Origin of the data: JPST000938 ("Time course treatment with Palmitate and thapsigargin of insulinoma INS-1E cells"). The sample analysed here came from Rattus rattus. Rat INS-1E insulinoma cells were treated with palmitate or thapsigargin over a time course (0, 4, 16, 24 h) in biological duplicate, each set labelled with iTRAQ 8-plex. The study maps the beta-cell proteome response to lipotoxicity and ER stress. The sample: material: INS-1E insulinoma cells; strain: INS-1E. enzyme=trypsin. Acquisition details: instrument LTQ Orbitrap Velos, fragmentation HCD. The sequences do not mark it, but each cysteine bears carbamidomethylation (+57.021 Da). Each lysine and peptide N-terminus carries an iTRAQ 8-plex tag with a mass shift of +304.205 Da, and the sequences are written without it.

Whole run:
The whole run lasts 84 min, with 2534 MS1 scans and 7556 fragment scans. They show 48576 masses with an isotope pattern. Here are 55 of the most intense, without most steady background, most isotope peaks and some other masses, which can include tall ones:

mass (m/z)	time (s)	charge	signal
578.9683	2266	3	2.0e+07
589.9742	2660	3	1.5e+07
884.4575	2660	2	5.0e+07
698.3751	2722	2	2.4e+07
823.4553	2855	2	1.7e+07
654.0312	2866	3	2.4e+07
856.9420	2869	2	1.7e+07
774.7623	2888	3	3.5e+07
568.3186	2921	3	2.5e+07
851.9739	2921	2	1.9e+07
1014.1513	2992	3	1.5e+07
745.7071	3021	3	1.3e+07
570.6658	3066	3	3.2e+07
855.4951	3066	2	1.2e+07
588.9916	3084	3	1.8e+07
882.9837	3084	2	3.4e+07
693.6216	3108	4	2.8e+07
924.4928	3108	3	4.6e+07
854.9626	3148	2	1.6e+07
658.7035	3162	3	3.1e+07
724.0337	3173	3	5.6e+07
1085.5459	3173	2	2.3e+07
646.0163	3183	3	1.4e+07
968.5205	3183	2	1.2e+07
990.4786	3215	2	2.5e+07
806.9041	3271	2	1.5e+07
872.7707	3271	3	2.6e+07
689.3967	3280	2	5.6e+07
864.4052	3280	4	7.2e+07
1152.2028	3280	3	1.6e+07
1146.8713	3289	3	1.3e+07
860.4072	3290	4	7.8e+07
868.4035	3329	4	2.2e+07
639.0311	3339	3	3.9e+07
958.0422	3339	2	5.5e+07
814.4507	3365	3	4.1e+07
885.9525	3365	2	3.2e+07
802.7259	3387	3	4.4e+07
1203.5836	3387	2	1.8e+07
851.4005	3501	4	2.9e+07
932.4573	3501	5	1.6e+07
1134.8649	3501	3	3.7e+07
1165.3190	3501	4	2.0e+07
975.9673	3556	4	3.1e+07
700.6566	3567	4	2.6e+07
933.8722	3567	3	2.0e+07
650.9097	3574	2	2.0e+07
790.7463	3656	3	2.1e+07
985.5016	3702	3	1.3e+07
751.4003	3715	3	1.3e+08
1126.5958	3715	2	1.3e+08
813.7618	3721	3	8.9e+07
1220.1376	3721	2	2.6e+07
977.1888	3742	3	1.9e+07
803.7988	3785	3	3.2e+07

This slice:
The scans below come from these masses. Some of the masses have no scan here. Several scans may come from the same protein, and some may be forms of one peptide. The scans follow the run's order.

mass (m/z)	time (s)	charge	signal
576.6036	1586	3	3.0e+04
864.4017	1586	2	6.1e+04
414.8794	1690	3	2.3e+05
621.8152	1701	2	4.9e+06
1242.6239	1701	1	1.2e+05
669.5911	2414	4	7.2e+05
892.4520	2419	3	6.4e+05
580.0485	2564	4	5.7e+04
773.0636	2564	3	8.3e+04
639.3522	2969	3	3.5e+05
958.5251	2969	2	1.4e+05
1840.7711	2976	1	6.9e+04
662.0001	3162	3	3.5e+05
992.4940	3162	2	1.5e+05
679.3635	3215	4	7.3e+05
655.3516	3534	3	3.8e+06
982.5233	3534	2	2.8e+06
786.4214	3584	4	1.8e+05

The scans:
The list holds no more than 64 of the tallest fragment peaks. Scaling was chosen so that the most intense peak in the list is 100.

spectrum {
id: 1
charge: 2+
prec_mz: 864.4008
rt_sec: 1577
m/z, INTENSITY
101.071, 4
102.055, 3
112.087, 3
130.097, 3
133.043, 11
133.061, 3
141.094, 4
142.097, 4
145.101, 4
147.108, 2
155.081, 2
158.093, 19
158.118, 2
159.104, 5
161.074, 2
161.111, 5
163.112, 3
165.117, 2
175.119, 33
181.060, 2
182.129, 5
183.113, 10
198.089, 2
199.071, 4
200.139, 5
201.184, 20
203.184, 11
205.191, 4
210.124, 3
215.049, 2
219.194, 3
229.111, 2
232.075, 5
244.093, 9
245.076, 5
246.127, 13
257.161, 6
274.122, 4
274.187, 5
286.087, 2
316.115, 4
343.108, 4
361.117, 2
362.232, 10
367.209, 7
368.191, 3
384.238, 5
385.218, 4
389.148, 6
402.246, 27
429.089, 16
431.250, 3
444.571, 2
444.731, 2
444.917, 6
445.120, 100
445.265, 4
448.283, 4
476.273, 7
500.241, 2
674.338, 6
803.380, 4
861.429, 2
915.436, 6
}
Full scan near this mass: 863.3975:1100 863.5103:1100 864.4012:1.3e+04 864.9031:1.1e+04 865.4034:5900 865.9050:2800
Peak annotations: y1 +R = 175.12, y2 +V = 274.19, y3 +Q = 402.25, y7 = 861.43, b1 +G = 362.23, b2 +N = 476.27, y1-NH3 = 158.09, y2-NH3 = 257.16, y3-H2O = 384.24, y3-NH3 = 385.22, y4-NH3 = 500.24, b4-CH4SO = 674.34, b5-CH4SO = 803.38, a2 = 448.28, int(DEA) = 316.12, int(EAC-H2O) = 343.11, int(EAC) = 361.12, int(CID) = 389.15, Imm-Q = 101.07, Imm-E = 102.06, Imm-R-NH3 = 112.09, Imm-C(cam) = 133.04
Rank 1: GNM[Oxidation]DEACIDQVR - 99%

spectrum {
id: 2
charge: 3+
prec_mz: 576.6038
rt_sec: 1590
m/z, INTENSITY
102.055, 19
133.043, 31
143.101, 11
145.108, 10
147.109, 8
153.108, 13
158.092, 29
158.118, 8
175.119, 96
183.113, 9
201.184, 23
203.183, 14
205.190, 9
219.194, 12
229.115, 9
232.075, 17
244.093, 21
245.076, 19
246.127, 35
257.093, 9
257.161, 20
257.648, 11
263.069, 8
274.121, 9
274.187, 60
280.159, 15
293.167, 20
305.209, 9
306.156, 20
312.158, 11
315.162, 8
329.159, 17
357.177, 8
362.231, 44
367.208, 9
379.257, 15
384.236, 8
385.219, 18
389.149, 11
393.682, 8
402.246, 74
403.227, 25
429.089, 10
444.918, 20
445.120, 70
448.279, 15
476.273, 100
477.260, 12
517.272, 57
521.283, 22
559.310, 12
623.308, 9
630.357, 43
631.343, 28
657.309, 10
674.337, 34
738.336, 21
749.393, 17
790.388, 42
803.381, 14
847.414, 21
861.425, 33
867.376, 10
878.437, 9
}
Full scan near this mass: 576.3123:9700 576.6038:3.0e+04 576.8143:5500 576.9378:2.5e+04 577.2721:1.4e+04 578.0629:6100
Same neutral mass as scan 1, at another charge and at about the same time. Recurring here: scan 1's b1, b2, y1, y2, y3 and y7.
Peak annotations: y1 +R = 175.12, y2 +V = 274.19, y3 +Q = 402.25, y4 +D = 517.27, y5 +I = 630.36, y6 +C = 790.39, y7 +A = 861.43, b1 +G = 362.23, b2 +N = 476.27, b3 +M[Oxidation] = 623.31, b4 +D = 738.34, b5 +E = 867.38, y1-NH3 = 158.09, y2-NH3 = 257.16, y3-H2O = 384.24, y3-NH3 = 385.22, b3-CH4SO = 559.31, b4-CH4SO = 674.34, b5-CH4SO = 803.38, a2 = 448.28, int(ID) = 229.12, int(AC) = 232.08, int(DQ) = 244.09, int(DE) = 245.08, int(CI-CO) = 246.13, int(M[Oxidation]D) = 263.07, int(CI) = 274.12, int(IDQ) = 357.18, int(CID) = 389.15, Imm-E = 102.06, Imm-C(cam) = 133.04, intact tag = 305.21
Rank 1: GNM[Oxidation]DEACIDQVR - 99%

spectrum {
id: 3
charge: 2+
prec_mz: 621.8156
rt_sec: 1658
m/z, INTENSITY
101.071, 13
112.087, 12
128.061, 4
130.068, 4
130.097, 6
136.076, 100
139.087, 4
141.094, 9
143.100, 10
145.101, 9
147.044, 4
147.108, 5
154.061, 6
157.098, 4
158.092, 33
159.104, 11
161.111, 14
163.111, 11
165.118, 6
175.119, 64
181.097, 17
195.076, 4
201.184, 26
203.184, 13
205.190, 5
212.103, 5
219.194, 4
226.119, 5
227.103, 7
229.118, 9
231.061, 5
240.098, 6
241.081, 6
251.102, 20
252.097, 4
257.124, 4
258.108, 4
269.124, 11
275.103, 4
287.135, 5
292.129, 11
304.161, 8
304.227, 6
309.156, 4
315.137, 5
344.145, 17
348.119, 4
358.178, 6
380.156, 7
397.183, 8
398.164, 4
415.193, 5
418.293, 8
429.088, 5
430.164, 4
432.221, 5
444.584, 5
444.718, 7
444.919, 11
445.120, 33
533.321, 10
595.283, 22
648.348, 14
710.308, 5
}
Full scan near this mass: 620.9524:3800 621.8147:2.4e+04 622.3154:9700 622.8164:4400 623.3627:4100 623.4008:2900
Peak annotations: y1 +R = 175.12, y2 +E = 304.16, y3 +Q = 432.22, y4 +Y = 595.28, y5 +D = 710.31, b1 +L = 418.29, b2 +D = 533.32, b3 +D = 648.35, y1-NH3 = 158.09, y2-NH3 = 287.14, y3-NH3 = 415.19, Imm-Q = 101.07, Imm-R-NH3 = 112.09, Imm-Y = 136.08
Rank 1: LDDYQER - 99%

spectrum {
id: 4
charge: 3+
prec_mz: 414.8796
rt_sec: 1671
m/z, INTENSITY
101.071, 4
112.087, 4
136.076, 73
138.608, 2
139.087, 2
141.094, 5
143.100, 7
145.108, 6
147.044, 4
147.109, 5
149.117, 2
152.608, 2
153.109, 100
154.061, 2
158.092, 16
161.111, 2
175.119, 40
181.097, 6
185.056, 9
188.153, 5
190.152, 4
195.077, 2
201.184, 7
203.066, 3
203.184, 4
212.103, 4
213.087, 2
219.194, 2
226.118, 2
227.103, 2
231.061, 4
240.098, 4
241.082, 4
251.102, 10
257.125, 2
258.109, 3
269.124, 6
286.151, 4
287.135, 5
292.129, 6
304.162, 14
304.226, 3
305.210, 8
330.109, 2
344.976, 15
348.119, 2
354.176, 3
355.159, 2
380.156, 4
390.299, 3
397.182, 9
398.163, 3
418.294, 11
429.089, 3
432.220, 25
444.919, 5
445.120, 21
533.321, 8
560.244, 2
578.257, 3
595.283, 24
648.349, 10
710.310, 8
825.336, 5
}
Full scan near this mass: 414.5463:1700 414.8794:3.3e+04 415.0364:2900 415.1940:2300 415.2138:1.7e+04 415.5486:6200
The same neutral mass as scan 3, in a different charge state and at about the same time. The peaks in common include scan 3's b1, b2, b3, y1, y2, y3, y4 and y5.
Peak annotations: y1 +R = 175.12, y2 +E = 304.16, y3 +Q = 432.22, y4 +Y = 595.28, y5 +D = 710.31, y6 +D = 825.34, b1 +L = 418.29, b2 +D = 533.32, b3 +D = 648.35, y1-NH3 = 158.09, y2-H2O = 286.15, y2-NH3 = 287.14, y4-NH3 = 578.26, a1 = 390.30, int(DD-CO) = 203.07, int(DD) = 231.06, int(QE-H2O) = 240.10, int(QE) = 258.11, int(YQ) = 292.13, Imm-Q = 101.07, Imm-R-NH3 = 112.09, Imm-Y = 136.08, intact tag = 305.21
Rank 1: LDDYQER - 99%

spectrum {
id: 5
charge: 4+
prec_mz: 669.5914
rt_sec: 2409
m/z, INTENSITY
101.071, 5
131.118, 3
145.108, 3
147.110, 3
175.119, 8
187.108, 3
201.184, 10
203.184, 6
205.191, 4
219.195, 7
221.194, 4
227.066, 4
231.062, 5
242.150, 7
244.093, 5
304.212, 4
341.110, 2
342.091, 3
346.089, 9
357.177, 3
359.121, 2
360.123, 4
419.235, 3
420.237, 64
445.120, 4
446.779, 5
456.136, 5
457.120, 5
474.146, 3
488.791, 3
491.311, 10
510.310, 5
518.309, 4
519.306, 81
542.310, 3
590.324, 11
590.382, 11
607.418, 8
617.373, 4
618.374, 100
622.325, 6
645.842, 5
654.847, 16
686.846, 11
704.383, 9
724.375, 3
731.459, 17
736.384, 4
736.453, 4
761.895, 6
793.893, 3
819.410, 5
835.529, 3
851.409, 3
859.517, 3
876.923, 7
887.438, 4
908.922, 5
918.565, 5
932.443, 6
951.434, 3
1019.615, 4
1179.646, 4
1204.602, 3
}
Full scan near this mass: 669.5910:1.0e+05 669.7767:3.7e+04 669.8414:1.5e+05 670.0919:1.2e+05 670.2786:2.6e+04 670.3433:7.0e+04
Peak annotations: y1 +R = 175.12, y2 +K = 607.42, y2 2+ = 304.21, y3 +E = 736.45, y4 +V = 835.53, y6 2+ +TM[Oxidation] = 542.31, y7 2+ +C = 622.33, y8 2+ +E = 686.85, y9 2+ +V = 736.38, y10 2+ +D = 793.89, y11 2+ +D = 851.41, y12 2+ +D = 908.92, b1 +D = 420.24, b2 +V = 519.31, b3 +V = 618.37, b4 +I = 731.46, b5 +Q = 859.52, b8 +DDD = 1204.60, y5-CH4SO = 918.57, y6-CH4SO = 1019.62, y6-CH4SO 2+ = 510.31, y7-CH4SO = 1179.65, y7-CH4SO 2+ = 590.32, y8-CH4SO 2+ = 654.85, y9-CH4SO 2+ = 704.38, y10-CH4SO 2+ = 761.90, y11-CH4SO 2+ = 819.41, y12-CH4SO 2+ = 876.92, a2 = 491.31, a3 = 590.38, int(DD) = 231.06, int(IQ) = 242.15, int(QD) = 244.09, int(DDD) = 346.09, int(IQD) = 357.18, int(QDD) = 359.12, int(QDDD) = 474.15, Imm-Q = 101.07
Rank 1: DVVIQDDDVECTM[Oxidation]VEKR - 99%

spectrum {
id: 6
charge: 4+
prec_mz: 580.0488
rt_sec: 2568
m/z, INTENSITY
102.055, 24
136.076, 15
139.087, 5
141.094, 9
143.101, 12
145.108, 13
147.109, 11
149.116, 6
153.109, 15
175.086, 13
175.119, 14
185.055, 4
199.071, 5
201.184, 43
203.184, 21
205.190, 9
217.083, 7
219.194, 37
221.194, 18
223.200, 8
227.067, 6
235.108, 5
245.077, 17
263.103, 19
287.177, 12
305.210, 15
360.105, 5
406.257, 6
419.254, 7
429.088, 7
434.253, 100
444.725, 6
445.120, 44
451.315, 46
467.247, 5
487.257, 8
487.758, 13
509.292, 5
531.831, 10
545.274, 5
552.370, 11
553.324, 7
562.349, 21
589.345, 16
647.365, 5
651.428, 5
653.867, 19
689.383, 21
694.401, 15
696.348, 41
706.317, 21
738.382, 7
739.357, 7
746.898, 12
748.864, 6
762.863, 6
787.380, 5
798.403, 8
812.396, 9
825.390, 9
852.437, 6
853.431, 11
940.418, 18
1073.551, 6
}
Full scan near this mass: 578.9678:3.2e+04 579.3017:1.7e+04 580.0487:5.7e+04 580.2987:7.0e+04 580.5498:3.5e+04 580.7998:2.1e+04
Peak annotations: y1 +K = 451.32, y3 +NE = 694.40, y6 2+ +RLV = 531.83, y7 2+ +D = 589.35, y8 2+ +E = 653.87, y9 2+ +A = 689.38, y10 2+ +D = 746.90, b1 +E = 434.25, b3 +FD = 696.35, b4 +E = 825.39, b5 +D = 940.42, b9 2+ = 706.32, b10 2+ +L = 762.86, b11 2+ +V = 812.40, y2-H2O = 562.35, y10-NH3 2+ = 738.38, a1 = 406.26, a2 = 553.32, int(DE-CO) = 217.08, int(DE-H2O) = 227.07, int(FD-CO) = 235.11, int(DE) = 245.08, int(FD) = 263.10, int(DED) = 360.11, Imm-E = 102.06, intact tag = 305.21
Rank 1: EFDEDAEDRLVNEK - 99%

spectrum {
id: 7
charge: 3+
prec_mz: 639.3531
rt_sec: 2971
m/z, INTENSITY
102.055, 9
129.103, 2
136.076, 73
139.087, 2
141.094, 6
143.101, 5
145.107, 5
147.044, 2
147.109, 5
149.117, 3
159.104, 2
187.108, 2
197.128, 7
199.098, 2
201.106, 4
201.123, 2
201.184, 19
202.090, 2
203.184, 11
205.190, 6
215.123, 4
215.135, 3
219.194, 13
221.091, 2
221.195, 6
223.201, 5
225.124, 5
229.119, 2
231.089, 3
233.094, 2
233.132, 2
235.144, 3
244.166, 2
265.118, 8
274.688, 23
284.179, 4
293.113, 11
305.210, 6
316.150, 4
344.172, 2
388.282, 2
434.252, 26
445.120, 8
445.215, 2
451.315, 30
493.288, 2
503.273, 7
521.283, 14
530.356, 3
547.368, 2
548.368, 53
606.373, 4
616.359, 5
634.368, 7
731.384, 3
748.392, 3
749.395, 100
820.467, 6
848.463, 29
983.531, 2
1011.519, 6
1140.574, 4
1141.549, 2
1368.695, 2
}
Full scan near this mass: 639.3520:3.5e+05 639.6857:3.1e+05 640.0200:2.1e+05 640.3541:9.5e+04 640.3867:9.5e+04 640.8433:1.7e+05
Peak annotations: y1 +K = 451.32, y2 +P = 548.37, y2 2+ = 274.69, b1 +E = 434.25, b2 +S = 521.28, b3 +L = 634.37, b4 +D = 749.40, b5 +V = 848.46, b6 +Y = 1011.52, b7 +E = 1140.57, b9 +LD = 1368.70, y2-H2O = 530.36, b2-H2O = 503.27, b3-H2O = 616.36, b4-H2O = 731.38, a2 = 493.29, a3 = 606.37, a5 = 820.47, a6 = 983.53, int(SL) = 201.12, int(LD) = 229.12, int(YE-CO) = 265.12, int(YE) = 293.11, int(SLD) = 316.15, Imm-E = 102.06, Imm-Y = 136.08, intact tag = 305.21
Rank 1: ESLDVYELDPK - 99%

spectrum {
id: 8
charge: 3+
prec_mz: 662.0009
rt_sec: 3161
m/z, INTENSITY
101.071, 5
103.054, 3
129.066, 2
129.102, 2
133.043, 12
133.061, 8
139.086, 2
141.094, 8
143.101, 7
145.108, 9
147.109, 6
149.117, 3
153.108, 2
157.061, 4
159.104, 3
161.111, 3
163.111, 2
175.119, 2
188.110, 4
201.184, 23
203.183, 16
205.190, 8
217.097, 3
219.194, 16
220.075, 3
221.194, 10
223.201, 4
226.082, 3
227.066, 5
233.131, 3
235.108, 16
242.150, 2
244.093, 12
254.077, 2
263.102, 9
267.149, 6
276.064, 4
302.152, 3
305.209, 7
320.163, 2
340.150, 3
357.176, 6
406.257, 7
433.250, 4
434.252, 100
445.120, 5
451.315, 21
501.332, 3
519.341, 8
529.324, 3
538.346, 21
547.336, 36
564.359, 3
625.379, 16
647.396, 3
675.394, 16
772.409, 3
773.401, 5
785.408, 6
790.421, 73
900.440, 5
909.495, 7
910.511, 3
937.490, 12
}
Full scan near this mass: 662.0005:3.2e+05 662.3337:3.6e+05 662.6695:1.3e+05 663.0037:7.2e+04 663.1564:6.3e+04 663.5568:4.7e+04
Peak annotations: y1 +K = 451.32, y2 +S = 538.35, y3 +S = 625.38, y4 +C = 785.41, y5 +D = 900.44, b1 +E = 434.25, b2 +I = 547.34, b3 +Q = 675.39, b4 +D = 790.42, b5 +F = 937.49, b2-H2O = 529.32, b4-H2O = 772.41, b4-NH3 = 773.40, a1 = 406.26, a2 = 519.34, a3 = 647.40, a5 = 909.50, int(DF-CO) = 235.11, int(IQ) = 242.15, int(QD) = 244.09, int(DF) = 263.10, int(DC) = 276.06, int(IQD) = 357.18, Imm-Q = 101.07, Imm-C(cam) = 133.04, intact tag = 305.21, a5 isotope = 910.51
Rank 1: EIQDFFDCSSK - 99%

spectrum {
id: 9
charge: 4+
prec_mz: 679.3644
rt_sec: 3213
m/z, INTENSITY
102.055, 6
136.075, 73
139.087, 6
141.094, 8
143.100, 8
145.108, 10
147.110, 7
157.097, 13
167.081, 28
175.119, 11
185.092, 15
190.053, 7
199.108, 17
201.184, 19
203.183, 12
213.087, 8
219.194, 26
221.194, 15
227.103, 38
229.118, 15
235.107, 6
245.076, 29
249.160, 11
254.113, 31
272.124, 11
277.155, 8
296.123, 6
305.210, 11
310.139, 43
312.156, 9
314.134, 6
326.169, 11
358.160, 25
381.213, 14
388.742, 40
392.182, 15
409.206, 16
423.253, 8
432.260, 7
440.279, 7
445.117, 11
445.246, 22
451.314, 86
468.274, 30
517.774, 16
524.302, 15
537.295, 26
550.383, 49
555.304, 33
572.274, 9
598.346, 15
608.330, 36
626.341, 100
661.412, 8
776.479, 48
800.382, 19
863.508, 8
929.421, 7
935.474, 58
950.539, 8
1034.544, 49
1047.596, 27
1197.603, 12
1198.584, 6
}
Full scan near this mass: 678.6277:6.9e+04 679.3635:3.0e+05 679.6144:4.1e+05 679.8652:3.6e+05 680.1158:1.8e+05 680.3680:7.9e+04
Peak annotations: y1 +K = 451.31, y2 +V = 550.38, y4 +PE = 776.48, y4 2+ = 388.74, y5 +S = 863.51, y5 2+ = 432.26, y6 +S = 950.54, y7 +P = 1047.60, y7 2+ = 524.30, b1 +Y = 468.27, b2 +S = 555.30, b3 +A = 626.34, b6 +PPD = 935.47, b7 +V = 1034.54, b8 +Y = 1197.60, y3-H2O = 661.41, y5-H2O 2+ = 423.25, b2-H2O = 537.30, b3-H2O = 608.33, a1 = 440.28, a3 = 598.35, int(PS-CO) = 157.10, int(PS-H2O) = 167.08, int(PS) = 185.09, int(PE-CO) = 199.11, int(PD) = 213.09, int(PE) = 227.10, int(LD) = 229.12, int(DE) = 245.08, int(YL-CO) = 249.16, int(PSS-H2O) = 254.11, int(PSS) = 272.12, int(YL) = 277.16, int(SPE-H2O) = 296.12, int(PPD) = 310.14, int(PDV) = 312.16, int(SPE) = 314.13, int(PEV) = 326.17, int(LDE) = 358.16, int(YLD) = 392.18, int(PPDV) = 409.21, int(PPDVY) = 572.27, Imm-E = 102.06, Imm-Y = 136.08, intact tag = 305.21
Rank 1: YSAPPDVYLDEIPSSPEVK - 99%

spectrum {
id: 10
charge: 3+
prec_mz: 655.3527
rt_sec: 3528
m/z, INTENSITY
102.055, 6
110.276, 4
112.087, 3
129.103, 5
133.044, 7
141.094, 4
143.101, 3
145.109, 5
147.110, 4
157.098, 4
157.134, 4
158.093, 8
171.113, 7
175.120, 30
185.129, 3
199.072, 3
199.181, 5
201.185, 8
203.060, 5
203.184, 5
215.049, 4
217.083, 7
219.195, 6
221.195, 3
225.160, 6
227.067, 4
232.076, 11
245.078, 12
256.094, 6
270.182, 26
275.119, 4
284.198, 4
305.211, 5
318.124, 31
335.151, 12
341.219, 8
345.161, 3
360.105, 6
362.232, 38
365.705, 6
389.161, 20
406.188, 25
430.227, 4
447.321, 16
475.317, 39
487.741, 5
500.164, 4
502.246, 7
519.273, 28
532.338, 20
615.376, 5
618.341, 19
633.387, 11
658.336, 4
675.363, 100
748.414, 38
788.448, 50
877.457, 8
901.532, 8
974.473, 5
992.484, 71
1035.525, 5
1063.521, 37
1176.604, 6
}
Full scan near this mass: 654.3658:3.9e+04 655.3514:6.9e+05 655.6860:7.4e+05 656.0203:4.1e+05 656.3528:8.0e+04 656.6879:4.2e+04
Peak annotations: y1 +R = 175.12, y2 +C = 335.15, y3 +A = 406.19, y4 +L = 519.27, y5 +V = 618.34, y6 +G = 675.36, y7 +I = 788.45, y8 +I = 901.53, b1 +G = 362.23, b2 +L = 475.32, b3 +G = 532.34, b4 +T = 633.39, b5 +D = 748.41, b6 +E = 877.46, b7 +D = 992.48, b8 +A = 1063.52, b9 +I = 1176.60, y1-NH3 = 158.09, y2-NH3 = 318.12, y3-NH3 = 389.16, y4-NH3 = 502.25, y6-NH3 = 658.34, b4-H2O = 615.38, b7-H2O = 974.47, a2 = 447.32, a8 = 1035.53, int(GV-CO) = 129.10, int(GV) = 157.10, int(AI-CO) = 157.13, int(LG) = 171.11, int(AI) = 185.13, int(TD-H2O) = 199.07, int(TD) = 217.08, int(DE-H2O) = 227.07, int(AC) = 232.08, int(DE) = 245.08, int(IGV) = 270.18, int(IIG) = 284.20, int(GVLA) = 341.22, int(LAC) = 345.16, int(DED) = 360.11, Imm-E = 102.06, Imm-R-NH3 = 112.09, Imm-C(cam) = 133.04, intact tag = 305.21
Rank 1: GLGTDEDAIIGVLACR - 99%

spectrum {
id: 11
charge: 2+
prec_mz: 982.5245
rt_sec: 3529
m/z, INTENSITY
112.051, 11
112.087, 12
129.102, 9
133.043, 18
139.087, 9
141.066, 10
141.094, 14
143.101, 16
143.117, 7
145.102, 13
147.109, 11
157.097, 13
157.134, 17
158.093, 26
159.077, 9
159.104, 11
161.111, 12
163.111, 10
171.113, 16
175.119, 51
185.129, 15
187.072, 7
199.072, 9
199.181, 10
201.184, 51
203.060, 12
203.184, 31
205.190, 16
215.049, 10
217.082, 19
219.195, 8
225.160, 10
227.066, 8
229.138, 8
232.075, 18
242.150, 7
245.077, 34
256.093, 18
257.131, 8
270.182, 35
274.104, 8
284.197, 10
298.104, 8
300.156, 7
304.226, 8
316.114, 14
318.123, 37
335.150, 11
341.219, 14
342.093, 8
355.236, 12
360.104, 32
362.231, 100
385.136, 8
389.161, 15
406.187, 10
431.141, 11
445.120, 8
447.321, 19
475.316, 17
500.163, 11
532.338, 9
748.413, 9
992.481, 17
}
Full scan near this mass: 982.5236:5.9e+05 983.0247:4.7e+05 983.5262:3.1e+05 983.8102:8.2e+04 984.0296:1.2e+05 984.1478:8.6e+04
Same neutral mass as scan 10, at another charge and at about the same time. Recurring here: scan 10's b1, b2, b3, b5, b7, y1, y2 and y3.
Peak annotations: y1 +R = 175.12, y2 +C = 335.15, y3 +A = 406.19, b1 +G = 362.23, b2 +L = 475.32, b3 +G = 532.34, b5 +TD = 748.41, b7 +ED = 992.48, y1-NH3 = 158.09, y2-NH3 = 318.12, y3-NH3 = 389.16, a2 = 447.32, int(GTD-H2O) = 256.09, int(IGV) = 270.18, int(GTD) = 274.10, int(IIG) = 284.20, int(EDA-H2O) = 298.10, int(DAI) = 300.16, int(EDA) = 316.11, int(GVLA) = 341.22, int(DED-H2O) = 342.09, int(AIIG) = 355.24, int(DED) = 360.10, int(DEDA) = 431.14, Imm-R-NH3 = 112.09, Imm-C(cam) = 133.04
Rank 1: GLGTDEDAIIGVLACR - 99%

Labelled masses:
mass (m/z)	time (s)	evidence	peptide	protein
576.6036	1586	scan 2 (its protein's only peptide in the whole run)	GNM[Oxidation]DEACIDQVR	Knop1 (rests on one peptide)
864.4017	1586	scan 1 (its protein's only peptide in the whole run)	GNM[Oxidation]DEACIDQVR	Knop1 (rests on one peptide)
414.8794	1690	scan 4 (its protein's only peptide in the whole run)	LDDYQER	Caprin1 (rests on one peptide)
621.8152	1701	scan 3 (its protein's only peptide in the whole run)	LDDYQER	Caprin1 (rests on one peptide)
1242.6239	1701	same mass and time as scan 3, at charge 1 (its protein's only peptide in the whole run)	LDDYQER	Caprin1 (rests on one peptide)
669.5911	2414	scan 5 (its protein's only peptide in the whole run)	DVVIQDDDVECTM[Oxidation]VEKR	Prkca (or a close relative) (rests on one peptide)
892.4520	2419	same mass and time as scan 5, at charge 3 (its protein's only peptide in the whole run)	DVVIQDDDVECTM[Oxidation]VEKR	Prkca (or a close relative) (rests on one peptide)
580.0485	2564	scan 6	EFDEDAEDRLVNEK	Sept9
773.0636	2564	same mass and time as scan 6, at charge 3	EFDEDAEDRLVNEK	Sept9
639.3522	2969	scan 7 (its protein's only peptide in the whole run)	ESLDVYELDPK	Asah1 (rests on one peptide)
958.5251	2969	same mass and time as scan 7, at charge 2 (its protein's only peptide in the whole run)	ESLDVYELDPK	Asah1 (rests on one peptide)
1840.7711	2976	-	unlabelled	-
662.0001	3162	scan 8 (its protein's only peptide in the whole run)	EIQDFFDCSSK	Chchd1 (rests on one peptide)
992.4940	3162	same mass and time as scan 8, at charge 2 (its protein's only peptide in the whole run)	EIQDFFDCSSK	Chchd1 (rests on one peptide)
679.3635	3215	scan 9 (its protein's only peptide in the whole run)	YSAPPDVYLDEIPSSPEVK	Wnk2 (rests on one peptide)
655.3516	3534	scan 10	GLGTDEDAIIGVLACR	Anxa4
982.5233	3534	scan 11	GLGTDEDAIIGVLACR	Anxa4
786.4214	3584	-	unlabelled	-